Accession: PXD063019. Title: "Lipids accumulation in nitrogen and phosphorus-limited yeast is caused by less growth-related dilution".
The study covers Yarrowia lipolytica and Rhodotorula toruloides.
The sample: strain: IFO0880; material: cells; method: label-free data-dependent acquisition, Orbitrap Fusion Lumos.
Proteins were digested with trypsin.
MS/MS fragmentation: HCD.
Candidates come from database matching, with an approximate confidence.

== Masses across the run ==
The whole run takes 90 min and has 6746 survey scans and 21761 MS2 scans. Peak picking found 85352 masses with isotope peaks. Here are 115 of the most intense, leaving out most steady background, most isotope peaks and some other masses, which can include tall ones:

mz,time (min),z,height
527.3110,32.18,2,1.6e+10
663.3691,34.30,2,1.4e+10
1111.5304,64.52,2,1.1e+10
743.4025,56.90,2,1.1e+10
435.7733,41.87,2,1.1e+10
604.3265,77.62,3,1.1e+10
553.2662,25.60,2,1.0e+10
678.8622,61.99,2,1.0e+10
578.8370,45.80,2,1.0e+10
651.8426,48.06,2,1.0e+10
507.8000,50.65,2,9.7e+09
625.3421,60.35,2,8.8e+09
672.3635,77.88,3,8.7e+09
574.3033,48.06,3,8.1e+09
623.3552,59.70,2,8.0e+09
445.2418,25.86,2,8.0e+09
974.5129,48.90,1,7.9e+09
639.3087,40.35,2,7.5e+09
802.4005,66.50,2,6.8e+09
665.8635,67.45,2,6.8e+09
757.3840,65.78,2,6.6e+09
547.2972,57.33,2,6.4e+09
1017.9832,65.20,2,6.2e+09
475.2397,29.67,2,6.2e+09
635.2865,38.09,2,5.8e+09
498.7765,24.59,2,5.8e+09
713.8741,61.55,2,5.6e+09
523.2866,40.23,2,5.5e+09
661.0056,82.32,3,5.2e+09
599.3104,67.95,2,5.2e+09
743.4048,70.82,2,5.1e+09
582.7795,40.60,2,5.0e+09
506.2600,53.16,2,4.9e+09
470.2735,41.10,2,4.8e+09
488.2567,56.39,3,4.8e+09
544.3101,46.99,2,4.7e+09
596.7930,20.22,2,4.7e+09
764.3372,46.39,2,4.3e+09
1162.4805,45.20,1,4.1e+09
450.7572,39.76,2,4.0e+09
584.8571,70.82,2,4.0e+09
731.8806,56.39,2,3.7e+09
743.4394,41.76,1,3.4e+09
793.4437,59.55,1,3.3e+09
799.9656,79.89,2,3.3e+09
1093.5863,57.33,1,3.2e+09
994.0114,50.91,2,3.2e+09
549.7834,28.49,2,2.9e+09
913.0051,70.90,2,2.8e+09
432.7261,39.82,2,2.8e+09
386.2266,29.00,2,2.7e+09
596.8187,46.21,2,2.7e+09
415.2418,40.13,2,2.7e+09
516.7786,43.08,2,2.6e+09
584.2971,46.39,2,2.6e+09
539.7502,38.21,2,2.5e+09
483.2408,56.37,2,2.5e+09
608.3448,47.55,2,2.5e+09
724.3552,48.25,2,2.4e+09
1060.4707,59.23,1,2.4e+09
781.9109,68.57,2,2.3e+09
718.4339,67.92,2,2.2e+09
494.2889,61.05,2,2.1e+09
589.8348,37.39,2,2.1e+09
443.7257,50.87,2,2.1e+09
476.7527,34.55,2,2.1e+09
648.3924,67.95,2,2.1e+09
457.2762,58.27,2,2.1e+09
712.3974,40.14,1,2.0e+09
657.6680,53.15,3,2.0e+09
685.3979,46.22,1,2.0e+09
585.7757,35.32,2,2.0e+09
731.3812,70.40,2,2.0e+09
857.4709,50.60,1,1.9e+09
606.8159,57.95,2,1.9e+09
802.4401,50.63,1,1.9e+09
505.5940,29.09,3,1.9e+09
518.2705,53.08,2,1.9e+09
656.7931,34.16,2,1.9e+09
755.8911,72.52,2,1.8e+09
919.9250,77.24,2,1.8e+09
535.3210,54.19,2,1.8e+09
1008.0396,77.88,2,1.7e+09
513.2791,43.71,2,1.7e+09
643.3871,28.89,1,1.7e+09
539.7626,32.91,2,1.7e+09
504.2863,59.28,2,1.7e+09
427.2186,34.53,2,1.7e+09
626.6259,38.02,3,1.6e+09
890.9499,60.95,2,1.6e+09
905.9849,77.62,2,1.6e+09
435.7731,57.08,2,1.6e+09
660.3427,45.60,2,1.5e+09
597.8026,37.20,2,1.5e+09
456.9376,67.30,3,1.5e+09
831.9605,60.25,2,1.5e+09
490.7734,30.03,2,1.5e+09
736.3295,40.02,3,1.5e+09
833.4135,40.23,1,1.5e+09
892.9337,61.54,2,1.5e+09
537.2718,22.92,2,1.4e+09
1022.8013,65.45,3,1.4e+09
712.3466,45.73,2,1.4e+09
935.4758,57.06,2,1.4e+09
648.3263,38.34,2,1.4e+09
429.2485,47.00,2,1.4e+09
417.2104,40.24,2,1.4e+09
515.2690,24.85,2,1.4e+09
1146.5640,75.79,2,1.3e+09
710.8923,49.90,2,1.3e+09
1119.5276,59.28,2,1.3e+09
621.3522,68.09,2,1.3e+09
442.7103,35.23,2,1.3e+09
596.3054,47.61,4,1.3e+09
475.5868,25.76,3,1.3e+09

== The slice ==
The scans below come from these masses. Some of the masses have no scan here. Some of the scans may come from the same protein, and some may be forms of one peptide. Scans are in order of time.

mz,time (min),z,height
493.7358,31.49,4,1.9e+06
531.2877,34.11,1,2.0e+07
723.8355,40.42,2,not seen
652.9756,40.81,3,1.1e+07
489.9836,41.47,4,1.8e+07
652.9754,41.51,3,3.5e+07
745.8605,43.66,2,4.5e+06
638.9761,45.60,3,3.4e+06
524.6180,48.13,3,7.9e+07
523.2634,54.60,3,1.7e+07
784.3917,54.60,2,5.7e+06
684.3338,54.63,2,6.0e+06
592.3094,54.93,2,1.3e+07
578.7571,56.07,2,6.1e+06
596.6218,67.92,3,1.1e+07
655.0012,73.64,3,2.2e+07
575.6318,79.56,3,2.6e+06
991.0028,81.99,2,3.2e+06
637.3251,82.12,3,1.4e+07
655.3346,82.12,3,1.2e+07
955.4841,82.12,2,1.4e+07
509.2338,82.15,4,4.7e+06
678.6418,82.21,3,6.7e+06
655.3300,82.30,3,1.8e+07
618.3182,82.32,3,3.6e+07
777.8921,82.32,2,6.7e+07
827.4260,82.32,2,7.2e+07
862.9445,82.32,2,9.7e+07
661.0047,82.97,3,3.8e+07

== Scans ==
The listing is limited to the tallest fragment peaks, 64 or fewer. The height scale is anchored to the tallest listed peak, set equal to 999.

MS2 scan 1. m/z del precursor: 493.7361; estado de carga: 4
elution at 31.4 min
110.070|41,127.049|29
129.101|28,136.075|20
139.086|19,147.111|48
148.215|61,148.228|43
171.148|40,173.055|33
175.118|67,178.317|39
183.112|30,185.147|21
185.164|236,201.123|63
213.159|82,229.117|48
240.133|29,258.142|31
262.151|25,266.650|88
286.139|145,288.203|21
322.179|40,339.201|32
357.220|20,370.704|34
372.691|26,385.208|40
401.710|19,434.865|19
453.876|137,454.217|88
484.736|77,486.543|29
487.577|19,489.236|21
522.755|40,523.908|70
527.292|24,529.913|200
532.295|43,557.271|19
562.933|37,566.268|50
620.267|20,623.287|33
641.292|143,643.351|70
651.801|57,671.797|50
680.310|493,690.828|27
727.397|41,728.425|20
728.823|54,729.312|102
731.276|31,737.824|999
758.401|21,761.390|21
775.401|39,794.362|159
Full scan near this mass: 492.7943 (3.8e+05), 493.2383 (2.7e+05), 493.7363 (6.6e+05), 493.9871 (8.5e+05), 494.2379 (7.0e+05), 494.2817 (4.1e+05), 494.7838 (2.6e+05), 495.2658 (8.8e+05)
Fragment ions: 175.12 y1 +R, 532.30 y4 +SNR, 266.65 y4(2+), 372.69 y6(2+) +PD, 522.76 y8(2+) +H[Oxidation]F, 566.27 y9(2+) +S, 623.29 y10(2+) +N, 651.80 y11(2+) +G, 434.87 y11(3+), 680.31 y12(2+) +G, 453.88 y12(3+), 737.82 y13(2+) +D, 794.36 y14(2+) +I, 529.91 y14(3+), 562.93 y15(3+) +V, 173.06 b2 +GD, 286.14 b3 +I, 385.21 b4 +V, 671.80 y12-17(2+), 728.82 y13-18(2+), 729.31 y13-17(2+), 258.14 a3, 489.24 prec-18(4+), 185.16 internal IV-28, 201.12 internal DI-28, 213.16 internal IV, 229.12 internal DI, 110.07 imm. H
Possible sequences:
  GDIVIDGGNSH[Oxidation]FPDSNRR | 65%
  GDIVIDGGNSHFP[Oxidation]DSNRR | 5%
Protein: 6-phosphogluconate dehydrogenase, decarboxylating (AAT19DRAFT_15167, A0A2T0A6H7), if the peptide is right

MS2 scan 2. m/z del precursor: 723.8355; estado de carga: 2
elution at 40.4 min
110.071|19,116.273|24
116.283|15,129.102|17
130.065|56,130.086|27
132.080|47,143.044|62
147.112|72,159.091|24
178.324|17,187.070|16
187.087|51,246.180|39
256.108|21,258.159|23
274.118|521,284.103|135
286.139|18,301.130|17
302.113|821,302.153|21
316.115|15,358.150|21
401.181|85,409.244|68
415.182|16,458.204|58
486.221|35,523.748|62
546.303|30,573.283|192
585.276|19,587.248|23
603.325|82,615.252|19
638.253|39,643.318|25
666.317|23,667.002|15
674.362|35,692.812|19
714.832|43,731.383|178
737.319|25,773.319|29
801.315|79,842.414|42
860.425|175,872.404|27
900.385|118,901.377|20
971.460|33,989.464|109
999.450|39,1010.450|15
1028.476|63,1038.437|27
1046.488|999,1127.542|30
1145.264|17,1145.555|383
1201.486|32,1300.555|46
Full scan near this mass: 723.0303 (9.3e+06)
Fragment ions: 147.11 y1 +K, 246.18 y2 +V, 409.24 y3 +Y, 546.30 y4 +H, 603.33 y5 +G, 674.36 y6 +A, 731.38 y7 +G, 860.43 y8 +E, 989.46 y9 +E, 1046.49 y10 +G, 523.75 y10(2+), 1145.56 y11 +V, 573.28 y11(2+), 666.32 y12(2+) +W, 302.11 b2 +DW, 401.18 b3 +V, 458.20 b4 +G, 587.25 b5 +E, 901.38 b9, 1038.44 b10 +H, 1201.49 b11 +Y, 1300.56 b12 +V, 129.10 y1-18, 130.09 y1-17, 842.41 y8-18, 971.46 y9-18, 1028.48 y10-18, 1127.54 y11-18, 284.10 b2-18, 274.12 a2, 714.83 prec-18(2+), 187.07 internal GE, 286.14 internal VGE, 301.13 internal HY, 316.12 internal GEE, 358.15 internal GHY, 415.18 internal VGEE, 110.07 imm. H, 159.09 imm. W
Possible sequences:
  DWVGEEGAGHYVK | 99%
Protein: 6-phosphogluconate dehydrogenase, decarboxylating (AAT19DRAFT_15167, A0A2T0A6H7)

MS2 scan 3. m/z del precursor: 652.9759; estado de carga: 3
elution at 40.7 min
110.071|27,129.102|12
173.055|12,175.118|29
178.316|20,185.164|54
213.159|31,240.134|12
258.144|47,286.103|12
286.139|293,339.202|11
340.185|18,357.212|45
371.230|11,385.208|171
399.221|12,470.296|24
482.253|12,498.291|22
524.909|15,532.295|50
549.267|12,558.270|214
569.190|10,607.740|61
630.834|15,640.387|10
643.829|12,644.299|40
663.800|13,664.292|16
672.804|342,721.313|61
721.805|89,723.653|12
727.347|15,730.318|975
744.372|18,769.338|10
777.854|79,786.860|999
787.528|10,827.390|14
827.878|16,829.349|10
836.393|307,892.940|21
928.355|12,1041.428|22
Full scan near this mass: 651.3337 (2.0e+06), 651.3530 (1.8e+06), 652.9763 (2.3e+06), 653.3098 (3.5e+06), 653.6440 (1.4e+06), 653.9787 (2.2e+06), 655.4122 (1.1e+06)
Fragment ions: 175.12 y1 +R, 532.30 y4 +SNR, 744.37 y6 +PD, 558.27 y9(2+) +SHF, 644.30 y11(2+) +GN[Deamidated], 672.80 y12(2+) +G, 730.32 y13(2+) +D, 786.86 y14(2+) +I, 836.39 y15(2+) +V, 892.94 y16(2+) +I, 173.06 b2 +GD, 286.14 b3 +I, 385.21 b4 +V, 498.29 b5 +I, 727.35 y6-17, 549.27 y9-18(2+), 663.80 y12-18(2+), 664.29 y12-17(2+), 721.31 y13-18(2+), 721.81 y13-17(2+), 777.85 y14-18(2+), 827.39 y15-18(2+), 827.88 y15-17(2+), 258.14 a3, 357.21 a4, 470.30 a5, 185.16 internal IV-28, 213.16 internal IV, 110.07 imm. H
Possible sequences:
  GDIVIDGGN[Deamidated]SHFPDSNRR | 98%
Protein: 6-phosphogluconate dehydrogenase, decarboxylating (AAT19DRAFT_15167, A0A2T0A6H7)

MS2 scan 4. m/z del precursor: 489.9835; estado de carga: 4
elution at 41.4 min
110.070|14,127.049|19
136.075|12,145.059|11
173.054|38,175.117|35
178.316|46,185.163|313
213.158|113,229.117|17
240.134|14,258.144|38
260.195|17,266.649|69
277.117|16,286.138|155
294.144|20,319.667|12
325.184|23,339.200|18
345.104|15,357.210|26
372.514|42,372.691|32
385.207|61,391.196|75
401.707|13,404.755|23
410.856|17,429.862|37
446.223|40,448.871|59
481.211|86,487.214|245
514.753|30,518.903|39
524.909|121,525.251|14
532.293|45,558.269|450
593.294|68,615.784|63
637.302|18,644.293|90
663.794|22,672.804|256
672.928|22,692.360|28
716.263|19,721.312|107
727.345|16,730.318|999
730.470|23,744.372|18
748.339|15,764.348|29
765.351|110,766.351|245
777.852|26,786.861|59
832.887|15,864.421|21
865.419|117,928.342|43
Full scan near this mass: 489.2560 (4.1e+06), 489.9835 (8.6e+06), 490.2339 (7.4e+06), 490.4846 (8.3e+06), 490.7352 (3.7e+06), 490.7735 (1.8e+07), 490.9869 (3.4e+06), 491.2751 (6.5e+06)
Same neutral mass as scan 3, in a different charge state. The peaks in common include that scan's y1, y4, y6, y9(2+), y11(2+), y12(2+), y13(2+) and y14(2+).
Fragment ions: 175.12 y1 +R, 532.29 y4 +SNR, 266.65 y4(2+), 744.37 y6 +PD, 372.69 y6(2+), 446.22 y7(2+) +F, 514.75 y8(2+) +H, 558.27 y9(2+) +S, 372.51 y9(3+), 615.78 y10(2+) +N[Deamidated], 410.86 y10(3+), 644.29 y11(2+) +G, 429.86 y11(3+), 672.80 y12(2+) +G, 448.87 y12(3+), 730.32 y13(2+) +D, 487.21 y13(3+), 786.86 y14(2+) +I, 524.91 y14(3+), 173.05 b2 +GD, 286.14 b3 +I, 385.21 b4 +V, 727.35 y6-17, 663.79 y12-18(2+), 721.31 y13-18(2+), 777.85 y14-18(2+), 145.06 a2, 258.14 a3, 357.21 a4, 185.16 internal IV-28, 213.16 internal IV, 229.12 internal DI, 345.10 internal DGGN[Deamidated], 110.07 imm. H
Possible sequences:
  GDIVIDGGN[Deamidated]SHFPDSNRR | 99%
Protein: 6-phosphogluconate dehydrogenase, decarboxylating (AAT19DRAFT_15167, A0A2T0A6H7)

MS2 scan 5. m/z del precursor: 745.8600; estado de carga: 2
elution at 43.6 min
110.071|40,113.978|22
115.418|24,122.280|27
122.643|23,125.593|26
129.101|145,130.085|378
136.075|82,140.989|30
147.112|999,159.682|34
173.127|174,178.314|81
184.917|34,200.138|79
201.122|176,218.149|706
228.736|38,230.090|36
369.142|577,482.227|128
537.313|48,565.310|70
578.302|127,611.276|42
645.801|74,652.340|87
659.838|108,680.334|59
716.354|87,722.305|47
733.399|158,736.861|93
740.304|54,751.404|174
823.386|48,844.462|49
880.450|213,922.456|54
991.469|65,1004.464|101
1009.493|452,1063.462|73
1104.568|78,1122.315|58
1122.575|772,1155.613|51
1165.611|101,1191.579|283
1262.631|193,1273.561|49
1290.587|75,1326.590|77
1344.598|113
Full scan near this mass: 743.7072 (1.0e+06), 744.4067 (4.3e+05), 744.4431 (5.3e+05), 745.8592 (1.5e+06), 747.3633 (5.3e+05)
Fragment ions: 147.11 y1 +K, 218.15 y2 +A, 369.14 y3 +C[Trioxidation], 482.23 y4 +L, 611.28 y5 +E, 740.30 y6 +E, 1063.46 y9 +HSV, 1290.59 y12 +VGA, 645.80 y12(2+), 201.12 b2 +SI, 565.31 b6, 652.34 b7 +S, 751.40 b8 +V, 880.45 b9 +E, 1009.49 b10 +E, 1122.58 b11 +L, 1273.56 b12 +C[Trioxidation], 1344.60 b13 +A, 129.10 y1-18, 130.09 y1-17, 200.14 y2-18, 722.31 y6-18, 733.40 b8-18, 991.47 b10-18, 1104.57 b11-18, 1326.59 b13-18, 173.13 a2, 537.31 a6, 736.86 prec-18(2+), 110.07 imm. H
Possible sequences:
  SIVGAHSVEELC[Trioxidation]AK | 90%
Protein: 6-phosphogluconate dehydrogenase, decarboxylating (AAT19DRAFT_15167, A0A2T0A6H7)

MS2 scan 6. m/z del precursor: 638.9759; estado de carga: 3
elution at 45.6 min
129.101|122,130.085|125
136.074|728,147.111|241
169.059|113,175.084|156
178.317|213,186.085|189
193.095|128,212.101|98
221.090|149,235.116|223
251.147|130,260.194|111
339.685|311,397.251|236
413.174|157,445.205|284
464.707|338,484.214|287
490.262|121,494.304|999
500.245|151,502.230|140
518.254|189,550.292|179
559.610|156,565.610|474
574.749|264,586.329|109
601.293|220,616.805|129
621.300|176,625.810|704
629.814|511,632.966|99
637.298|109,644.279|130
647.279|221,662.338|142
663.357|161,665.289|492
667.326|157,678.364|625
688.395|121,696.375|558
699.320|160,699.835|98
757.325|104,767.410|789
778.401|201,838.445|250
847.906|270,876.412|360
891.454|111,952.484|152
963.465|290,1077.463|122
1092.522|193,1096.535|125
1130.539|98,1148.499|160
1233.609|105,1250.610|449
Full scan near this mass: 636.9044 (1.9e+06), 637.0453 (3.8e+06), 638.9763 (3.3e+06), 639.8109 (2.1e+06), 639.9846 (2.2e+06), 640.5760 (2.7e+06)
Fragment ions: 147.11 y1 +K, 260.19 y2 +I, 397.25 y3 +H, 494.30 y4 +P, 696.38 y5 +W[Oxidation], 767.41 y6 +A, 838.45 y7 +A, 952.48 y8 +N, 1096.54 y10 +GS, 1250.61 y12 +PG, 625.81 y12(2+), 699.32 y13(2+) +M[Oxidation], 847.91 y16(2+) +PSL, 565.61 y16(3+), 876.41 y17(2+) +G, 221.09 b2 +YG, 518.25 b5 +PSL, 665.29 b6 +M[Oxidation], 1077.46 b11, 1148.50 b12 +A, 129.10 y1-18, 130.09 y1-17, 616.81 y12-18(2+), 667.33 y13-64(2+), 500.25 b5-18, 601.29 b6-64, 647.28 b6-18, 193.10 a2, 490.26 a5, 637.30 a6, 632.97 prec-18(3+), 186.09 internal NA, 212.10 internal PGG, 235.12 internal PH, 251.15 internal HI, 413.17 internal PGGSN, 445.21 internal PSLM[Oxidation], 136.07 imm. Y
Possible sequences:
  YGPSLM[Oxidation]PGGSNAAW[Oxidation]PHIK | 90%
Protein: 6-phosphogluconate dehydrogenase, decarboxylating (AAT19DRAFT_15167, A0A2T0A6H7)

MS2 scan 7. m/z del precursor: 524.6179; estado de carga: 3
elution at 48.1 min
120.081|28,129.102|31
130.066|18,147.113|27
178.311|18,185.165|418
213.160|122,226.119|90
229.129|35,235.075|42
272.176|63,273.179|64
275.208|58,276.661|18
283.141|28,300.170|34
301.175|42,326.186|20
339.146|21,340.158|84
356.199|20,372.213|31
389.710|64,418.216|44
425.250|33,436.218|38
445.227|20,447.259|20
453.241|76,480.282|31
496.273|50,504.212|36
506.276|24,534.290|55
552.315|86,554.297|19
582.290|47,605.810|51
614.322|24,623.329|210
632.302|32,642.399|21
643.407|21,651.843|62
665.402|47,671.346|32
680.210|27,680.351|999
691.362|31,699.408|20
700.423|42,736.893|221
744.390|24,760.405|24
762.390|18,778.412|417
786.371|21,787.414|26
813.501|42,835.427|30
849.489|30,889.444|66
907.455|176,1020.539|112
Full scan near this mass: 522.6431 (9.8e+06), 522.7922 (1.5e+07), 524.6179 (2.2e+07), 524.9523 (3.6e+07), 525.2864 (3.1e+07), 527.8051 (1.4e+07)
Fragment ions: 147.11 y1 +K, 275.21 y2 +K, 447.26 y4 +GD, 534.29 y5 +S, 778.41 y7 +PF, 389.71 y7(2+), 907.46 y8 +E, 1020.54 y9 +I, 623.33 y11(2+) +PQ, 651.84 y12(2+) +G, 680.35 y13(2+) +G, 736.89 y14(2+) +I, 213.16 b2 +VI, 552.32 b6, 665.40 b7 +I, 129.10 y1-18, 760.41 y7-18, 889.44 y8-18, 445.23 y8-18(2+), 614.32 y11-18(2+), 671.35 y13-18(2+), 185.17 a2, 226.12 internal PQ, 283.14 internal GPQ, 504.21 internal PFSGD, 632.30 internal PFSGDK, 120.08 imm. F
Possible sequences:
  VIGGPQIEPFSGDKK | 99%
Protein: 6-phosphogluconate dehydrogenase, decarboxylating (AAT19DRAFT_15167, A0A2T0A6H7)

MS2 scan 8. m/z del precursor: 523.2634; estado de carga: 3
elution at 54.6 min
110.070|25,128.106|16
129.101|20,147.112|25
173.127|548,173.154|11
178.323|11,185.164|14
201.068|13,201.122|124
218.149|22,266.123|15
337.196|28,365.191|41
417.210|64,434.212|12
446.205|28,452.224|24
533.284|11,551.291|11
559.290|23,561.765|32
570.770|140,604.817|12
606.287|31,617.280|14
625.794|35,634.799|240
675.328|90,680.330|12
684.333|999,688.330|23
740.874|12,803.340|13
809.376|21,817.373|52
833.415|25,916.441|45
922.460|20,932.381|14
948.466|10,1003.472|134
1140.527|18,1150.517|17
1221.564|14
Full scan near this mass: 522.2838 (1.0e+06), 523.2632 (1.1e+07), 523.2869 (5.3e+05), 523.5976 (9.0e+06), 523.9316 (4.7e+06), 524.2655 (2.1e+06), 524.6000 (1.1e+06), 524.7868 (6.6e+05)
Compared with scan 5, this peptide measures about 77.06 Da heavier. Recurring here: that scan's b2, y1 and y2. Shifted by that mass: scan 5's y3 to 446.21, y4 to 559.29, y5 to 688.33, y6 to 817.37, y9 to 1140.53.
Fragment ions: 147.11 y1 +K, 218.15 y2 +A, 446.21 y3 +C[Nethylmaleimide], 559.29 y4 +L, 688.33 y5 +E, 817.37 y6 +E, 916.44 y7 +V, 1003.47 y8 +S, 1140.53 y9 +H, 570.77 y9(2+), 606.29 y10(2+) +A, 634.80 y11(2+) +G, 684.33 y12(2+) +V, 740.87 y13(2+) +I, 201.12 b2 +SI, 129.10 y1-18, 561.77 y9-18(2+), 625.79 y11-18(2+), 675.33 y12-18(2+), 173.13 a2, 266.12 internal GAH, 365.19 internal VGAH, 110.07 imm. H
Possible sequences:
  SIVGAHSVEELC[Nethylmaleimide]AK | 99%
Protein: 6-phosphogluconate dehydrogenase, decarboxylating (AAT19DRAFT_15167, A0A2T0A6H7)

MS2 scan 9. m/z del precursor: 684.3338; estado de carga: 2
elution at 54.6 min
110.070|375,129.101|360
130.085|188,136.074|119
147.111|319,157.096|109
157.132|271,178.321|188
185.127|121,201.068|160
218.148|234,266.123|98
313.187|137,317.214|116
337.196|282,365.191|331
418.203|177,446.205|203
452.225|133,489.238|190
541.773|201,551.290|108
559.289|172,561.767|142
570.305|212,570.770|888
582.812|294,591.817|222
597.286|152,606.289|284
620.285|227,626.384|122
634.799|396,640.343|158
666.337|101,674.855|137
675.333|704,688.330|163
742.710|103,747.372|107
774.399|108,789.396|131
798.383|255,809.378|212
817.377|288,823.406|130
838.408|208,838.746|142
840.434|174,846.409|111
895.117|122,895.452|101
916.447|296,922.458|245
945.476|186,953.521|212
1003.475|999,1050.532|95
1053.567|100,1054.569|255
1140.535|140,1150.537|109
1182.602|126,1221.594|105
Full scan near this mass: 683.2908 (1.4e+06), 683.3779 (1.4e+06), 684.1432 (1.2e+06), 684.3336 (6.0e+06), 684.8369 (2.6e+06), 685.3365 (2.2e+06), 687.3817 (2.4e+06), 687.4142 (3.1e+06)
Relative to scan 8, the neutral mass is about 200.12 Da lighter. Shared peaks include scan 8's y5, y6, y7, y8, y9, y9(2+), y10(2+) and y11(2+).
Fragment ions: 147.11 y1 +K, 218.15 y2 +A, 446.21 y3 +C[Nethylmaleimide], 559.29 y4 +L, 688.33 y5 +E, 817.38 y6 +E, 916.45 y7 +V, 1003.48 y8 +S, 1140.54 y9 +H, 570.77 y9(2+), 606.29 y10(2+) +A, 634.80 y11(2+) +G, 157.10 b2 +VG, 365.19 b4 +AH, 452.23 b5 +S, 551.29 b6 +V, 809.38 b8 +EE, 922.46 b9 +L, 130.09 y1-17, 561.77 y9-18(2+), 597.29 y10-18(2+), 129.10 a2, 337.20 a4, 675.33 prec-18(2+), 266.12 internal GAH, 110.07 imm. H
Possible sequences:
  VGAHSVEELC[Nethylmaleimide]AK | 99%
Protein: 6-phosphogluconate dehydrogenase, decarboxylating (AAT19DRAFT_15167, A0A2T0A6H7)

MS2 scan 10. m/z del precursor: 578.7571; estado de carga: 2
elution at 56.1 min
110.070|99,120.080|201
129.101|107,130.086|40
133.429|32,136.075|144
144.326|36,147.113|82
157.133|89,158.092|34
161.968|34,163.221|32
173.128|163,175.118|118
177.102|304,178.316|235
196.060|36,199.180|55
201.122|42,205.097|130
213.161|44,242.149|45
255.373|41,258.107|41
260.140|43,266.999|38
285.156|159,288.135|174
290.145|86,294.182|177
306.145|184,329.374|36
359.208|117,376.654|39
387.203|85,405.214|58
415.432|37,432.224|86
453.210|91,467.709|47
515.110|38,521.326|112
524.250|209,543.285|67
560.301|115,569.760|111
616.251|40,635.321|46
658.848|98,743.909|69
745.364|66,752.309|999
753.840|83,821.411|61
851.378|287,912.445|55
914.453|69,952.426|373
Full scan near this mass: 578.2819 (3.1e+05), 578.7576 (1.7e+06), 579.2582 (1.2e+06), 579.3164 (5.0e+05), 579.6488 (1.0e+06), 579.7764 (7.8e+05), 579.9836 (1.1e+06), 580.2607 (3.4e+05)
Fragment ions: 175.12 y1 +R, 290.15 y2 +N[Deamidated], 453.21 y3 +Y, 524.25 y4 +A, 752.31 y5 +C[Nethylmaleimide], 376.65 y5(2+), 851.38 y6 +V, 952.43 y7 +T, 205.10 b2 +GF, 306.15 b3 +T, 405.21 b4 +V, 158.09 y1-17, 467.71 y7-18(2+), 288.14 b3-18, 387.20 b4-18, 177.10 a2, 569.76 prec-18(2+), 173.13 internal TV-28, 201.12 internal TV, 120.08 imm. F, 136.08 imm. Y
Possible sequences:
  GFTVC[Nethylmaleimide]AYN[Deamidated]R | 99%
Protein: 6-phosphogluconate dehydrogenase, decarboxylating (AAT19DRAFT_15167, A0A2T0A6H7)

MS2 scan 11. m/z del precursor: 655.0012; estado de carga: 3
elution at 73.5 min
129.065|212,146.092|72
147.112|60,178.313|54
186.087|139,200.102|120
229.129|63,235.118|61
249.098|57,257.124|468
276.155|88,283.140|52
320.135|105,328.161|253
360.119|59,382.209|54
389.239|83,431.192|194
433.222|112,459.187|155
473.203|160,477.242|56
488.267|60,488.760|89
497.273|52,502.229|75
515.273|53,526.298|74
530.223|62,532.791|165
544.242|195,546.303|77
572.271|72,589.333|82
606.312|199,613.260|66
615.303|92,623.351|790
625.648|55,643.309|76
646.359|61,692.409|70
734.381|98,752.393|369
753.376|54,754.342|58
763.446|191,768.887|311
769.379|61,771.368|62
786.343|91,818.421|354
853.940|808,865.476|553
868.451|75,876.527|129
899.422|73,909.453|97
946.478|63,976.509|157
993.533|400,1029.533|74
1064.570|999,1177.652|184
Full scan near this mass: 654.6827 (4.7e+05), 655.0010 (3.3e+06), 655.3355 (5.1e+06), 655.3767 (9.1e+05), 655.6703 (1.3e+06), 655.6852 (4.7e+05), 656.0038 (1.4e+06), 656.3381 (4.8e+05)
Fragment ions: 147.11 y1 +K, 276.16 y2 +E, 389.24 y3 +L, 526.30 y4 +H, 623.35 y5 +P, 752.39 y6 +E, 865.48 y7 +L, 993.53 y8 +Q, 497.27 y8(2+), 1064.57 y9 +A, 532.79 y9(2+), 1177.65 y10 +I, 589.33 y10(2+), 768.89 y13(2+) +D[Dehydrated]DF, 818.42 y14(2+) +V, 853.94 y15(2+) +A, 946.48 y17(2+) +GQ, 129.07 b2 +AG, 257.12 b3 +Q, 328.16 b4 +A, 786.34 b8, 899.42 b9 +I, 734.38 y6-18, 976.51 y8-17, 488.27 y8-18(2+), 488.76 y8-17(2+), 909.45 y16-17(2+), 229.13 a3, 186.09 internal GQ, 200.10 internal QA, 235.12 internal PH, 360.12 internal D[Dehydrated]DF, 459.19 internal VD[Dehydrated]DF, 473.20 internal D[Dehydrated]DFI, 477.24 internal LEPH
Possible sequences:
  AGQAVD[Dehydrated]DFIAQLEPHLEK | 45%
  AGQAVDD[Dehydrated]FIAQLEPHLEK | 45%
Protein: 6-phosphogluconate dehydrogenase, decarboxylating (AAT19DRAFT_15167, A0A2T0A6H7)

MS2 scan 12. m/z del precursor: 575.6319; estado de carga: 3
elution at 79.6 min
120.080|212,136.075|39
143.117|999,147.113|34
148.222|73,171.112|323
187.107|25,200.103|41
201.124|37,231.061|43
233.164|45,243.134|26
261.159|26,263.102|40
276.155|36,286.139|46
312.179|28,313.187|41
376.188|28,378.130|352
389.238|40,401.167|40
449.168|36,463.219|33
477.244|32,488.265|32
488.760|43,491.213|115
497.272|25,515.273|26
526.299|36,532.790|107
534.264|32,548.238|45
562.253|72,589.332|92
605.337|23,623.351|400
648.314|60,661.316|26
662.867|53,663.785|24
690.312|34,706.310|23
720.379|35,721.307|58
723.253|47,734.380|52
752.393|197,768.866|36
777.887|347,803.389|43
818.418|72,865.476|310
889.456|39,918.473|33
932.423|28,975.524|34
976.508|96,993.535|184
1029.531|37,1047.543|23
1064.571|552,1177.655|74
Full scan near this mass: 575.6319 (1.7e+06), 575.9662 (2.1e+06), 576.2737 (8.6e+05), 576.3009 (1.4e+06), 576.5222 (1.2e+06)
Fragment ions: 147.11 y1 +K, 276.16 y2 +E, 389.24 y3 +L, 526.30 y4 +H, 623.35 y5 +P, 312.18 y5(2+), 752.39 y6 +E, 865.48 y7 +L, 993.54 y8 +Q, 497.27 y8(2+), 1064.57 y9 +A, 532.79 y9(2+), 1177.66 y10 +I, 589.33 y10(2+), 662.87 y11(2+) +F, 720.38 y12(2+) +D, 777.89 y13(2+) +D, 171.11 b2 +AV, 286.14 b3 +D, 401.17 b4 +D, 548.24 b5 +F, 661.32 b6 +I, 605.34 y5-18, 734.38 y6-18, 975.52 y8-18, 976.51 y8-17, 488.27 y8-18(2+), 488.76 y8-17(2+), 1047.54 y9-17, 818.42 y14-18(2+), 143.12 a2, 200.10 internal AQ, 231.06 internal DD, 233.16 internal FI-28, 243.13 internal LE, 261.16 internal FI, 263.10 internal DF, 313.19 internal IAQ, 376.19 internal DFI, 378.13 internal DDF, 477.24 internal LEPH, 491.21 internal DDFI, 120.08 imm. F
Possible sequences:
  AVDDFIAQLEPHLEK | 99%
Protein: 6-phosphogluconate dehydrogenase, decarboxylating (AAT19DRAFT_15167, A0A2T0A6H7)

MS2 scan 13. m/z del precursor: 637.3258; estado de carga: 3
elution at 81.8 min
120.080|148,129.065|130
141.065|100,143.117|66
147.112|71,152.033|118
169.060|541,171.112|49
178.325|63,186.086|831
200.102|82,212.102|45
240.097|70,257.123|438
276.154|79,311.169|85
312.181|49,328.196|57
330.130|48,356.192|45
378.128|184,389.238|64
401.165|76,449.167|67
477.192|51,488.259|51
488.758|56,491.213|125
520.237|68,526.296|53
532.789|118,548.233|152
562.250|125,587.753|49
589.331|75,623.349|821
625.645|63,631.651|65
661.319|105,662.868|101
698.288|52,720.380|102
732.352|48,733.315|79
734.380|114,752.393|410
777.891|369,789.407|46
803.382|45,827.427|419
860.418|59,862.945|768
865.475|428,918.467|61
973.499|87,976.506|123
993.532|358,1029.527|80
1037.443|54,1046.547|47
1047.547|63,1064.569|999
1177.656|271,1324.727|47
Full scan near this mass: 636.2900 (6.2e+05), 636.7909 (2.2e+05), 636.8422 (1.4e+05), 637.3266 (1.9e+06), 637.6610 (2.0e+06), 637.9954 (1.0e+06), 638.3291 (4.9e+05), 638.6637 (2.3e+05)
Compared with scan 12, this peptide measures about 185.08 Da heavier. Shared peaks include scan 12's y8, y9, y9(2+), y10, y10(2+), y11(2+), y12(2+) and y13(2+). Moved by the same mass: that scan's b2 to 356.19 (b4 here), b5 to 733.32 (b7 here).
Fragment ions: 147.11 y1 +K, 276.15 y2 +E, 389.24 y3 +L, 526.30 y4 +H, 623.35 y5 +P, 312.18 y5(2+), 752.39 y6 +E, 865.48 y7 +L, 993.53 y8 +Q, 1064.57 y9 +A, 532.79 y9(2+), 1177.66 y10 +I, 589.33 y10(2+), 1324.73 y11 +F, 662.87 y11(2+), 720.38 y12(2+) +D, 777.89 y13(2+) +D, 827.43 y14(2+) +V, 862.95 y15(2+) +A, 186.09 b2 +GQ, 257.12 b3 +A, 356.19 b4 +V, 733.32 b7 +DDF, 734.38 y6-18, 976.51 y8-17, 488.76 y8-17(2+), 1047.55 y9-17, 918.47 y16-17(2+), 169.06 b2-17, 240.10 b3-17, 328.20 a4, 631.65 prec-17(3+), 143.12 internal AV-28, 171.11 internal AV, 200.10 internal QA, 330.13 internal VDD, 378.13 internal DDF, 401.17 internal AVDD, 491.21 internal DDFI, 120.08 imm. F
Possible sequences:
  GQAVDDFIAQLEPHLEK | 99%
Protein: 6-phosphogluconate dehydrogenase, decarboxylating (AAT19DRAFT_15167, A0A2T0A6H7)

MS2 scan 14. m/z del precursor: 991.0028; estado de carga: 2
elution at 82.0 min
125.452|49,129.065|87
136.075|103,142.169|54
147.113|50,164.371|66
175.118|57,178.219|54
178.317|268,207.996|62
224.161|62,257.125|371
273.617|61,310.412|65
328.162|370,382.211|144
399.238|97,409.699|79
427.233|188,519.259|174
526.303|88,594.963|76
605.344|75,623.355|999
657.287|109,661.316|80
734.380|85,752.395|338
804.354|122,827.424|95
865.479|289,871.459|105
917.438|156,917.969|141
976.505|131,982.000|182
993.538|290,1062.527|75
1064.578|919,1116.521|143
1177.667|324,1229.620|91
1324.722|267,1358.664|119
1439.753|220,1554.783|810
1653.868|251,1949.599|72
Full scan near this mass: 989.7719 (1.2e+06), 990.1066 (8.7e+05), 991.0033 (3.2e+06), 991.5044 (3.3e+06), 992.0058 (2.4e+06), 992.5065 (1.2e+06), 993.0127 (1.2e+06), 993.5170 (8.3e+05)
Against scan 13, the neutral mass is about 71.04 Da heavier. Recurring here: that scan's y5, y6, y7, y8, y9, y10, y11 and y14(2+). Shifted by that mass: scan 13's b2 to 257.13 (b3 here), b3 to 328.16 (b4 here), b4 to 427.23 (b5 here), b7 to 804.35 (b8 here).
Fragment ions: 147.11 y1 +K, 526.30 y4 +HLE, 623.36 y5 +P, 752.40 y6 +E, 865.48 y7 +L, 993.54 y8 +Q, 1064.58 y9 +A, 1177.67 y10 +I, 1324.72 y11 +F, 1439.75 y12 +D, 1554.78 y13 +D, 1653.87 y14 +V, 827.42 y14(2+), 129.07 b2 +AG, 257.13 b3 +Q, 328.16 b4 +A, 427.23 b5 +V, 657.29 b7 +DD, 804.35 b8 +F, 917.44 b9 +I, 1116.52 b11 +AQ, 1229.62 b12 +L, 1358.66 b13 +E, 605.34 y5-18, 734.38 y6-18, 976.51 y8-17, 399.24 a5, 982.00 prec-18(2+)
Possible sequences:
  AGQAVDDFIAQLEPHLEK | 99%
Protein: 6-phosphogluconate dehydrogenase, decarboxylating (AAT19DRAFT_15167, A0A2T0A6H7)

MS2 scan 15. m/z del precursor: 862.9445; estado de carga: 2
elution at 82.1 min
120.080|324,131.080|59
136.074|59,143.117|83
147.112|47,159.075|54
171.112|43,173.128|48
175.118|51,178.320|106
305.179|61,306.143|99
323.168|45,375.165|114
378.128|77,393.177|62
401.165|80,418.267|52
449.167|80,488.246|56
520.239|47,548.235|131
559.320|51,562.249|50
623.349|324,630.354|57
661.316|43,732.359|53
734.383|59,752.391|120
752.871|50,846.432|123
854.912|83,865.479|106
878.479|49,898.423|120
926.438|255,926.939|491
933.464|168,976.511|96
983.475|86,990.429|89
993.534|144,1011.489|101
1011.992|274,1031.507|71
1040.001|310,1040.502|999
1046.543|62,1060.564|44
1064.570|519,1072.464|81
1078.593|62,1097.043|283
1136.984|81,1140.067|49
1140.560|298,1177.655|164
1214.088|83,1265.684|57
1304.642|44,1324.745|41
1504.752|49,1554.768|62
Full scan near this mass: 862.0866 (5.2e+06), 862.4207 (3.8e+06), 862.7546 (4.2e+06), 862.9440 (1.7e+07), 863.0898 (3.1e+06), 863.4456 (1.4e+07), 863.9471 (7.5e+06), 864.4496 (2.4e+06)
The same neutral mass as scan 12, at another charge, but 3 min later. Shared peaks include that scan's b6, y1, y5, y6, y7, y8, y9 and y10.
Fragment ions: 147.11 y1 +K, 623.35 y5, 752.39 y6 +E, 865.48 y7 +L, 993.53 y8 +Q, 1064.57 y9 +A, 1177.66 y10 +I, 1554.77 y13 +DDF, 171.11 b2 +AV, 401.17 b4 +DD, 548.24 b5 +F, 661.32 b6 +I, 732.36 b7 +A, 734.38 y6-18, 976.51 y8-17, 143.12 a2, 520.24 a5, 378.13 internal DDF, 120.08 imm. F
Possible sequences:
  AVDDFIAQLEPHLEK | 99%
Protein: 6-phosphogluconate dehydrogenase, decarboxylating (AAT19DRAFT_15167, A0A2T0A6H7)

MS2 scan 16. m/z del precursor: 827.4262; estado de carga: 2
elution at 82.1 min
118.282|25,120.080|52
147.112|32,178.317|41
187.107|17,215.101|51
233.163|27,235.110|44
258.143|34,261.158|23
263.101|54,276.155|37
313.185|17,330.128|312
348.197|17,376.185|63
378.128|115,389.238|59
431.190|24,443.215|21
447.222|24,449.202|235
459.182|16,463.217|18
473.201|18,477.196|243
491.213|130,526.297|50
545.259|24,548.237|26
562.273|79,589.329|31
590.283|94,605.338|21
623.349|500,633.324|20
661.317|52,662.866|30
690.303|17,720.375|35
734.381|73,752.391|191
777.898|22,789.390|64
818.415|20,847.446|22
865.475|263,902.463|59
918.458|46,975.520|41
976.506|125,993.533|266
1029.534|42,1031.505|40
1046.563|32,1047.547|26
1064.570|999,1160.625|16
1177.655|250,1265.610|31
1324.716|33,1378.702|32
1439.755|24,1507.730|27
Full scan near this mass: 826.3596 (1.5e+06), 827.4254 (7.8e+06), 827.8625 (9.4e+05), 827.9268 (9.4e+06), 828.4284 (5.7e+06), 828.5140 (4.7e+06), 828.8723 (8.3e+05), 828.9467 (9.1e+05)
Relative to scan 12, the neutral mass is about 71.04 Da lighter. Shared peaks include scan 12's y7, y8, y9, y10, y10(2+), y11(2+), y12(2+) and y13(2+). Moved by the same mass: scan 12's b3 to 215.10 (b2 here), b4 to 330.13 (b3 here), b5 to 477.20 (b4 here), b6 to 590.28 (b5 here).
Fragment ions: 147.11 y1 +K, 276.16 y2 +E, 389.24 y3 +L, 526.30 y4 +H, 623.35 y5 +P, 752.39 y6 +E, 865.48 y7 +L, 993.53 y8 +Q, 1064.57 y9 +A, 1177.66 y10 +I, 589.33 y10(2+), 1324.72 y11 +F, 662.87 y11(2+), 1439.76 y12 +D, 720.38 y12(2+), 777.90 y13(2+) +D, 215.10 b2 +VD, 330.13 b3 +D, 477.20 b4 +F, 590.28 b5 +I, 661.32 b6 +A, 902.46 b8 +QL, 1031.51 b9 +E, 1265.61 b11 +PH, 1378.70 b12 +L, 1507.73 b13 +E, 258.14 y2-18, 605.34 y5-18, 734.38 y6-18, 975.52 y8-18, 976.51 y8-17, 1046.56 y9-18, 1047.55 y9-17, 1160.63 y10-17, 459.18 b4-18, 187.11 a2, 449.20 a4, 633.32 a6, 818.42 prec-18(2+), 233.16 internal FI-28, 261.16 internal FI, 263.10 internal DF, 313.19 internal IAQ, 376.19 internal DFI, 378.13 internal DDF, 447.22 internal DFIA, 491.21 internal DDFI, 120.08 imm. F
Possible sequences:
  VDDFIAQLEPHLEK | 99%
Protein: 6-phosphogluconate dehydrogenase, decarboxylating (AAT19DRAFT_15167, A0A2T0A6H7)

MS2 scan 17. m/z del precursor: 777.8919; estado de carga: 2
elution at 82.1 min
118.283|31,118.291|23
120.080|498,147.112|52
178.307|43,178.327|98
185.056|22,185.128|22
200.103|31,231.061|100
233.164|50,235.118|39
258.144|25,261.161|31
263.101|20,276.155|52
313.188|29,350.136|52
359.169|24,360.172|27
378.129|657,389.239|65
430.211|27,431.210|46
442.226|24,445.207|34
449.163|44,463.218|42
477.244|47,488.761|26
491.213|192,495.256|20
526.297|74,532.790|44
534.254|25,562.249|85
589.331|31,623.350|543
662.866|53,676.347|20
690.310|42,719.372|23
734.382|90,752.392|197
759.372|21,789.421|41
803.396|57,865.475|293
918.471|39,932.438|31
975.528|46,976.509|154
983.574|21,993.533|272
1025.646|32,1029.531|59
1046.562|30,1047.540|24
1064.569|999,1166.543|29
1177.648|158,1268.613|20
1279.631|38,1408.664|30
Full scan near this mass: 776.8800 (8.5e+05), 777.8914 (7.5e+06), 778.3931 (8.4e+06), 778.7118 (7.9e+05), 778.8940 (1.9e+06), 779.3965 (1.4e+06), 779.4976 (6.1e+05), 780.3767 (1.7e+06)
Relative to scan 16, the neutral mass is about 99.07 Da lighter. The two peak together, so the shorter may have broken off the longer in the ion source. The peaks in common include scan 16's y5, y6, y7, y8, y9, y10, y10(2+) and y11(2+). Moved by the same mass: that scan's b3 to 231.06 (b2 here), b4 to 378.13 (b3 here), b5 to 491.21 (b4 here), b6 to 562.25 (b5 here), b8 to 803.40 (b7 here).
Fragment ions: 147.11 y1 +K, 276.16 y2 +E, 389.24 y3 +L, 526.30 y4 +H, 623.35 y5 +P, 752.39 y6 +E, 865.48 y7 +L, 993.53 y8 +Q, 1064.57 y9 +A, 532.79 y9(2+), 1177.65 y10 +I, 589.33 y10(2+), 662.87 y11(2+) +F, 231.06 b2 +DD, 378.13 b3 +F, 491.21 b4 +I, 562.25 b5 +A, 690.31 b6 +Q, 803.40 b7 +L, 932.44 b8 +E, 1166.54 b10 +PH, 1279.63 b11 +L, 1408.66 b12 +E, 258.14 y2-18, 734.38 y6-18, 975.53 y8-18, 976.51 y8-17, 488.76 y8-17(2+), 1046.56 y9-18, 1047.54 y9-17, 350.14 a3, 463.22 a4, 534.25 a5, 185.13 internal IA, 200.10 internal AQ, 233.16 internal FI-28, 235.12 internal PH, 261.16 internal FI, 263.10 internal DF, 313.19 internal IAQ, 442.23 internal AQLE, 477.24 internal LEPH, 120.08 imm. F
Possible sequences:
  DDFIAQLEPHLEK | 99%
Protein: 6-phosphogluconate dehydrogenase, decarboxylating (AAT19DRAFT_15167, A0A2T0A6H7)

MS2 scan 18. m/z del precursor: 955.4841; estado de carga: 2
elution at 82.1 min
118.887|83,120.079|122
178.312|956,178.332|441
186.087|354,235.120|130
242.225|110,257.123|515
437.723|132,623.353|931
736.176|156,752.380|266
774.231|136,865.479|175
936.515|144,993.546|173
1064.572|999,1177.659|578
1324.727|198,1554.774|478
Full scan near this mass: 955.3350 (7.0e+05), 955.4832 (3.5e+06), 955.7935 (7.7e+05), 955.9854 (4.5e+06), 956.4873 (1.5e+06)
The same neutral mass as scan 13, in a different charge state and at about the same time. Shared peaks include that scan's b3, y5, y6, y7, y8, y9, y10 and y11.
Fragment ions: 623.35 y5, 752.38 y6 +E, 865.48 y7 +L, 993.55 y8 +Q, 1064.57 y9 +A, 1177.66 y10 +I, 1324.73 y11 +F, 1554.77 y13 +DD, 186.09 b2 +GQ, 257.12 b3 +A, 235.12 internal PH, 120.08 imm. F
Possible sequences:
  GQAVDDFIAQLEPHLEK | 99%
Protein: 6-phosphogluconate dehydrogenase, decarboxylating (AAT19DRAFT_15167, A0A2T0A6H7)

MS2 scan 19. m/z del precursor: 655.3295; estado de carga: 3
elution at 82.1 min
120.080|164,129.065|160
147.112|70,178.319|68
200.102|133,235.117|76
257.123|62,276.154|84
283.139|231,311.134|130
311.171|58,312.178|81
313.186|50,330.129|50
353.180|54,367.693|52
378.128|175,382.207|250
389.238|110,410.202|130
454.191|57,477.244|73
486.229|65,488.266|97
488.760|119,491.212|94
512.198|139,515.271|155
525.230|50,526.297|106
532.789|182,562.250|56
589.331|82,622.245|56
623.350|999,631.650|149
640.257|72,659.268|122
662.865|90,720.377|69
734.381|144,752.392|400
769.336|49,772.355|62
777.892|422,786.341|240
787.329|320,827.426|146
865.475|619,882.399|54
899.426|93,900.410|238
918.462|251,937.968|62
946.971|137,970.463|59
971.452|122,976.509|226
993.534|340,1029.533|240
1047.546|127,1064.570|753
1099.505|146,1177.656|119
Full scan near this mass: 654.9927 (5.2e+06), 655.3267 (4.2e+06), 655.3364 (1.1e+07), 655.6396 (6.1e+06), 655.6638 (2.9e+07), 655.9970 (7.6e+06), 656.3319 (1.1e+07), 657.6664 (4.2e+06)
Against scan 14, this peptide measures about 17.02 Da lighter. The peaks in common include that scan's y4, y5, y6, y7, y8, y9, y10 and y14(2+). Shifted by that mass: that scan's b4 to 311.13, b5 to 410.20, b7 to 640.26, b8 to 787.33, b9 to 900.41.
Fragment ions: 147.11 y1 +K, 276.15 y2 +E, 389.24 y3 +L, 526.30 y4 +H, 623.35 y5 +P, 312.18 y5(2+), 752.39 y6 +E, 865.48 y7 +L, 993.53 y8 +Q, 1064.57 y9 +A, 532.79 y9(2+), 1177.66 y10 +I, 589.33 y10(2+), 662.87 y11(2+) +F, 720.38 y12(2+) +D, 777.89 y13(2+) +D, 827.43 y14(2+) +V, 918.46 y16(2+) +Q[Ammonia-loss]A, 946.97 y17(2+) +G, 631.65 y17(3+), 129.07 b2 +AG, 311.13 b4 +Q[Ammonia-loss]A, 410.20 b5 +V, 525.23 b6 +D, 640.26 b7 +D, 787.33 b8 +F, 900.41 b9 +I, 971.45 b10 +A, 1099.51 b11 +Q, 734.38 y6-18, 367.69 y6-18(2+), 976.51 y8-17, 488.27 y8-18(2+), 488.76 y8-17(2+), 1047.55 y9-17, 937.97 y17-18(2+), 622.25 b7-18, 882.40 b9-18, 283.14 a4, 382.21 a5, 200.10 internal AQ, 235.12 internal PH, 313.19 internal IAQ, 330.13 internal VDD, 378.13 internal DDF, 477.24 internal LEPH, 491.21 internal DDFI, 120.08 imm. F
Possible sequences:
  AGQ[Ammonia-loss]AVDDFIAQLEPHLEK | 55%
Protein: 6-phosphogluconate dehydrogenase, decarboxylating (AAT19DRAFT_15167, A0A2T0A6H7), if the peptide is right

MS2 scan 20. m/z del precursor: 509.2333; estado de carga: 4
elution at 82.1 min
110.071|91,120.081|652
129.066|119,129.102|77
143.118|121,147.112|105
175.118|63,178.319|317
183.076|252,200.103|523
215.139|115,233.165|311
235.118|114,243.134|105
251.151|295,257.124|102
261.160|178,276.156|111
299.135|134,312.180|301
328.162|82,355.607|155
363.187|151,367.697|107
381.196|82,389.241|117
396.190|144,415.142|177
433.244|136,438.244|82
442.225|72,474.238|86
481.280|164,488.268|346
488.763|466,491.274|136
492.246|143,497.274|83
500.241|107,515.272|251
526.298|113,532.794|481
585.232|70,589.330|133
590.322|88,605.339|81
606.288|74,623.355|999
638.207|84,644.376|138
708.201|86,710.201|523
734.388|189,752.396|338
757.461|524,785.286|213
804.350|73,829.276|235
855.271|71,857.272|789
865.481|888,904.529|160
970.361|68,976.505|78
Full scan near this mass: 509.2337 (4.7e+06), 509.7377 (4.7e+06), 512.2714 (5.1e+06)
Compared with scan 14, this peptide measures about 52.91 Da heavier. Shared peaks include that scan's b2, b3, b4, y1, y4, y5, y6 and y7. Shifted by that mass: scan 14's b7 to 710.20, b8 to 857.27, b9 to 970.36.
Fragment ions: 147.11 y1 +K, 276.16 y2 +E, 389.24 y3 +L, 526.30 y4 +H, 623.36 y5 +P, 312.18 y5(2+), 752.40 y6 +E, 865.48 y7 +L, 433.24 y7(2+), 497.27 y8(2+) +Q, 532.79 y9(2+) +A, 589.33 y10(2+) +I, 804.35 y13(2+) +D[Cation:Fe]DF, 129.07 b2 +AG, 257.12 b3 +Q, 328.16 b4 +A, 710.20 b7 +VD[Cation:Fe]D, 857.27 b8 +F, 970.36 b9 +I, 129.10 y1-18, 605.34 y5-18, 734.39 y6-18, 367.70 y6-18(2+), 976.51 y8-17, 488.27 y8-18(2+), 488.76 y8-17(2+), 829.28 a8, 200.10 internal QA, 215.14 internal LE-28, 233.17 internal FI-28, 235.12 internal PH, 243.13 internal LE, 251.15 internal HL, 261.16 internal FI, 110.07 imm. H, 120.08 imm. F
Possible sequences:
  AGQAVDDFIAQLEPHLEK, carrying an iron(III) ion in place of three protons (+52.911 Da) at an undetermined site | 90%
Protein: 6-phosphogluconate dehydrogenase, decarboxylating (AAT19DRAFT_15167, A0A2T0A6H7)

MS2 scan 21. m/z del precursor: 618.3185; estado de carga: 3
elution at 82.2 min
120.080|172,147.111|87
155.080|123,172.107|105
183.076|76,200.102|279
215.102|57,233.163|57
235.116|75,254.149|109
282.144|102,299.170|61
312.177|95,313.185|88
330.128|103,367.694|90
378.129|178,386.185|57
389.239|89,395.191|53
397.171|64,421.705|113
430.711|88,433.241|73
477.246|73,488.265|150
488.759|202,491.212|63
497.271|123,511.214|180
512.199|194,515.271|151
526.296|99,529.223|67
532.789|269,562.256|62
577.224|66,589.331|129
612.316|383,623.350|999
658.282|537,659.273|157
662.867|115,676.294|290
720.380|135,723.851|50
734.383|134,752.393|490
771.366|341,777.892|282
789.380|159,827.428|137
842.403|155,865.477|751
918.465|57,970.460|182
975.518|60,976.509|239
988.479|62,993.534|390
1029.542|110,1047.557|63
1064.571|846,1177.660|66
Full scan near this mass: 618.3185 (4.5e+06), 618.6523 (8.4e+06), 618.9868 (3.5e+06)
Relative to scan 18, the neutral mass is about 57.02 Da lighter. The peaks in common include that scan's y5, y6, y7, y8, y9 and y10. Shifted by that mass: that scan's b3 to 200.10 (b2 here).
Fragment ions: 147.11 y1 +K, 389.24 y3 +LE, 526.30 y4 +H, 623.35 y5 +P, 312.18 y5(2+), 752.39 y6 +E, 865.48 y7 +L, 433.24 y7(2+), 993.53 y8 +Q, 497.27 y8(2+), 1064.57 y9 +A, 532.79 y9(2+), 1177.66 y10 +I, 589.33 y10(2+), 662.87 y11(2+) +F, 720.38 y12(2+) +D, 777.89 y13(2+) +D, 827.43 y14(2+) +V, 200.10 b2 +QA, 299.17 b3 +V, 529.22 b5 +DD, 676.29 b6 +F, 789.38 b7 +I, 988.48 b9 +AQ, 734.38 y6-18, 367.69 y6-18(2+), 975.52 y8-18, 976.51 y8-17, 488.27 y8-18(2+), 488.76 y8-17(2+), 1047.56 y9-17, 183.08 b2-17, 282.14 b3-17, 397.17 b4-17, 511.21 b5-18, 512.20 b5-17, 658.28 b6-18, 659.27 b6-17, 771.37 b7-18, 842.40 b8-18, 970.46 b9-18, 723.85 b13-18(2+), 172.11 a2, 612.32 prec-18(3+), 215.10 internal VD, 313.19 internal IAQ, 330.13 internal VDD, 378.13 internal DDF, 477.25 internal LEPH, 491.21 internal DDFI, 120.08 imm. F
Possible sequences:
  QAVDDFIAQLEPHLEK | 99%
Protein: 6-phosphogluconate dehydrogenase, decarboxylating (AAT19DRAFT_15167, A0A2T0A6H7)

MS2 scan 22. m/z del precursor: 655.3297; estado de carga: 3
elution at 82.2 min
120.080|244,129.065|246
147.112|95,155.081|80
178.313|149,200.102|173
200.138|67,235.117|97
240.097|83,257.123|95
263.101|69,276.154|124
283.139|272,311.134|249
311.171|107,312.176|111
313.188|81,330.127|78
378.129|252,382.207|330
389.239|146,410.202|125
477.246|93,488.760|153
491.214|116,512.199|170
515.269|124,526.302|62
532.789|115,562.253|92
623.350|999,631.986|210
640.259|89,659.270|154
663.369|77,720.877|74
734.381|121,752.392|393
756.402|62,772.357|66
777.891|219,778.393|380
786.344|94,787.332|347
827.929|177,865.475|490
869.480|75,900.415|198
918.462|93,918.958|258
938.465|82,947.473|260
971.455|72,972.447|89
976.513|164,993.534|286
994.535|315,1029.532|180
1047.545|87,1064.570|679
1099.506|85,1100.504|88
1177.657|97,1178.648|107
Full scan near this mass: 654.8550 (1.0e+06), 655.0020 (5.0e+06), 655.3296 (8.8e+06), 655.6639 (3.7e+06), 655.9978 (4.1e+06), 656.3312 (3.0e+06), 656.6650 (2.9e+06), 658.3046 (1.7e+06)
Compared with scan 14, this peptide measures about 17.02 Da lighter. Recurring here: that scan's y1, y4, y5, y6, y7, y8, y9 and y10. Shifted by that mass: scan 14's b3 to 240.10, b4 to 311.13, b5 to 410.20, b7 to 640.26, b8 to 787.33.
Fragment ions: 147.11 y1 +K, 276.15 y2 +E, 389.24 y3 +L, 526.30 y4 +H, 623.35 y5 +P, 312.18 y5(2+), 752.39 y6 +E, 865.48 y7 +L, 993.53 y8 +Q, 1064.57 y9 +A, 532.79 y9(2+), 1177.66 y10 +I, 777.89 y13(2+) +DDF, 918.46 y16(2+) +Q[Ammonia-loss]AV, 129.07 b2 +AG, 240.10 b3 +Q[Ammonia-loss], 311.13 b4 +A, 410.20 b5 +V, 640.26 b7 +DD, 787.33 b8 +F, 900.42 b9 +I, 971.46 b10 +A, 1099.51 b11 +Q, 734.38 y6-18, 976.51 y8-17, 488.76 y8-17(2+), 1047.55 y9-17, 938.47 y17-17(2+), 283.14 a4, 382.21 a5, 200.10 internal AQ, 235.12 internal PH, 263.10 internal DF, 313.19 internal IAQ, 330.13 internal VDD, 378.13 internal DDF, 477.25 internal LEPH, 491.21 internal DDFI, 120.08 imm. F, 778.39 y13(2+)+i, 994.54 y8+i, 1100.50 b11+i
Possible sequences:
  AGQ[Ammonia-loss]AVDDFIAQLEPHLEK | 70%
Protein: 6-phosphogluconate dehydrogenase, decarboxylating (AAT19DRAFT_15167, A0A2T0A6H7), if the peptide is right

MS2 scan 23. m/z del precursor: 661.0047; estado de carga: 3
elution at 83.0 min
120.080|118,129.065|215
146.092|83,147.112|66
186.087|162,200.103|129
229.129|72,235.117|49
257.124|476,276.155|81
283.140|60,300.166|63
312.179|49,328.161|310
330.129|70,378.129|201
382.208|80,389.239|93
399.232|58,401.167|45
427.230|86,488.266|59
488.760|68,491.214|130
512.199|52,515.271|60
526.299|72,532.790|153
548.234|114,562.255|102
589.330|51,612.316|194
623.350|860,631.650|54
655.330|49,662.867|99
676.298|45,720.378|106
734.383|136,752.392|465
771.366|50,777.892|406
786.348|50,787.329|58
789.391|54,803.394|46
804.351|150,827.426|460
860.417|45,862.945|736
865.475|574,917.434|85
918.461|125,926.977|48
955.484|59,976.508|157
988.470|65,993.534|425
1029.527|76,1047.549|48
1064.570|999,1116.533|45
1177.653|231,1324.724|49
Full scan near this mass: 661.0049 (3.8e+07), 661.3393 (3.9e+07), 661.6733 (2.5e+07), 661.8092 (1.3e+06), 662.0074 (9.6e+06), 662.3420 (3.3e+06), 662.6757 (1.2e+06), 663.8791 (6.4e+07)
The same neutral mass as scan 14, at another charge. The peaks in common include scan 14's y5, y6, y7, y8, y9, y10, y11 and y14(2+).
Fragment ions: 147.11 y1 +K, 276.16 y2 +E, 389.24 y3 +L, 526.30 y4 +H, 623.35 y5 +P, 312.18 y5(2+), 752.39 y6 +E, 865.48 y7 +L, 993.53 y8 +Q, 1064.57 y9 +A, 532.79 y9(2+), 1177.65 y10 +I, 589.33 y10(2+), 1324.72 y11 +F, 662.87 y11(2+), 720.38 y12(2+) +D, 777.89 y13(2+) +D, 827.43 y14(2+) +V, 862.95 y15(2+) +A, 926.98 y16(2+) +Q, 955.48 y17(2+) +G, 129.07 b2 +AG, 257.12 b3 +Q, 328.16 b4 +A, 427.23 b5 +V, 804.35 b8 +DDF, 917.43 b9 +I, 988.47 b10 +A, 1116.53 b11 +Q, 734.38 y6-18, 976.51 y8-17, 488.27 y8-18(2+), 488.76 y8-17(2+), 1047.55 y9-17, 918.46 y16-17(2+), 786.35 b8-18, 787.33 b8-17, 229.13 a3, 300.17 a4, 399.23 a5, 655.33 prec-17(3+), 186.09 internal GQ, 200.10 internal QA, 235.12 internal PH, 330.13 internal VDD, 378.13 internal DDF, 401.17 internal AVDD, 491.21 internal DDFI, 120.08 imm. F
Possible sequences:
  AGQAVDDFIAQLEPHLEK | 99%
Protein: 6-phosphogluconate dehydrogenase, decarboxylating (AAT19DRAFT_15167, A0A2T0A6H7)

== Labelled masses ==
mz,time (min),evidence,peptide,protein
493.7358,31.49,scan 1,GDIVIDGGNSH[Oxidation]FPDSNRR (uncertain),"6-phosphogluconate dehydrogenase, decarboxylating (A0A2T0A6H7), if the peptide is right"
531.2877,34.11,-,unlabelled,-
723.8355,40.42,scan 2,DWVGEEGAGHYVK,"6-phosphogluconate dehydrogenase, decarboxylating (A0A2T0A6H7)"
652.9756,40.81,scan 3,GDIVIDGGN[Deamidated]SHFPDSNRR,"6-phosphogluconate dehydrogenase, decarboxylating (A0A2T0A6H7)"
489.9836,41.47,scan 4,GDIVIDGGN[Deamidated]SHFPDSNRR,"6-phosphogluconate dehydrogenase, decarboxylating (A0A2T0A6H7)"
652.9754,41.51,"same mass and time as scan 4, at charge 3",GDIVIDGGN[Deamidated]SHFPDSNRR,"6-phosphogluconate dehydrogenase, decarboxylating (A0A2T0A6H7)"
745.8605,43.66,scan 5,SIVGAHSVEELC[Trioxidation]AK,"6-phosphogluconate dehydrogenase, decarboxylating (A0A2T0A6H7)"
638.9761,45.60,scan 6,YGPSLM[Oxidation]PGGSNAAW[Oxidation]PHIK,"6-phosphogluconate dehydrogenase, decarboxylating (A0A2T0A6H7)"
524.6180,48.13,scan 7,VIGGPQIEPFSGDKK,"6-phosphogluconate dehydrogenase, decarboxylating (A0A2T0A6H7)"
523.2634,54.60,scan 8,SIVGAHSVEELC[Nethylmaleimide]AK,"6-phosphogluconate dehydrogenase, decarboxylating (A0A2T0A6H7)"
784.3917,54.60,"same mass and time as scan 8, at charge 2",SIVGAHSVEELC[Nethylmaleimide]AK,"6-phosphogluconate dehydrogenase, decarboxylating (A0A2T0A6H7)"
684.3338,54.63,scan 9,VGAHSVEELC[Nethylmaleimide]AK,"6-phosphogluconate dehydrogenase, decarboxylating (A0A2T0A6H7)"
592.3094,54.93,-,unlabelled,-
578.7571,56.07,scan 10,GFTVC[Nethylmaleimide]AYN[Deamidated]R,"6-phosphogluconate dehydrogenase, decarboxylating (A0A2T0A6H7)"
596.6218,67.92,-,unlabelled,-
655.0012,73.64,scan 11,AGQAVD[Dehydrated]DFIAQLEPHLEK (site uncertain),"6-phosphogluconate dehydrogenase, decarboxylating (A0A2T0A6H7)"
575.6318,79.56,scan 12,AVDDFIAQLEPHLEK,"6-phosphogluconate dehydrogenase, decarboxylating (A0A2T0A6H7)"
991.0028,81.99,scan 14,AGQAVDDFIAQLEPHLEK,"6-phosphogluconate dehydrogenase, decarboxylating (A0A2T0A6H7)"
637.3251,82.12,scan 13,GQAVDDFIAQLEPHLEK,"6-phosphogluconate dehydrogenase, decarboxylating (A0A2T0A6H7)"
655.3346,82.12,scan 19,AGQ[Ammonia-loss]AVDDFIAQLEPHLEK (uncertain),"6-phosphogluconate dehydrogenase, decarboxylating (A0A2T0A6H7), if the peptide is right"
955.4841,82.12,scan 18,GQAVDDFIAQLEPHLEK,"6-phosphogluconate dehydrogenase, decarboxylating (A0A2T0A6H7)"
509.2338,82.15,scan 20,"AGQAVDDFIAQLEPHLEK and an iron(III) ion in place of three protons (+52.911 Da), position not fixed by the fragments","6-phosphogluconate dehydrogenase, decarboxylating (A0A2T0A6H7)"
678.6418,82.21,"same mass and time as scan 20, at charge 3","AGQAVDDFIAQLEPHLEK, carrying an iron(III) ion in place of three protons (+52.911 Da) at an undetermined site","6-phosphogluconate dehydrogenase, decarboxylating (A0A2T0A6H7)"
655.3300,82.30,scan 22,AGQ[Ammonia-loss]AVDDFIAQLEPHLEK (uncertain),"6-phosphogluconate dehydrogenase, decarboxylating (A0A2T0A6H7), if the peptide is right"
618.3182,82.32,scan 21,QAVDDFIAQLEPHLEK,"6-phosphogluconate dehydrogenase, decarboxylating (A0A2T0A6H7)"
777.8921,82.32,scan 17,DDFIAQLEPHLEK,"6-phosphogluconate dehydrogenase, decarboxylating (A0A2T0A6H7)"
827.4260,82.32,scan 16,VDDFIAQLEPHLEK,"6-phosphogluconate dehydrogenase, decarboxylating (A0A2T0A6H7)"
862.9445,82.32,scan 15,AVDDFIAQLEPHLEK,"6-phosphogluconate dehydrogenase, decarboxylating (A0A2T0A6H7)"
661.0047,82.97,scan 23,AGQAVDDFIAQLEPHLEK,"6-phosphogluconate dehydrogenase, decarboxylating (A0A2T0A6H7)"

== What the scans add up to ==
- Scans 2, 3, 4, 5, 6, 7, 8, 9, 10, 11, 12, 13, 14, 15, 16, 17, 18, 20, 21 and 23: 13 peptides of 6-phosphogluconate dehydrogenase, decarboxylating (AAT19DRAFT_15167, A0A2T0A6H7). These scans cover residues 28-36, 53-66, 79-114, 139-156, 173-185 and 304-318 of its 491 residues. Scans 1, 19 and 22 may belong here too.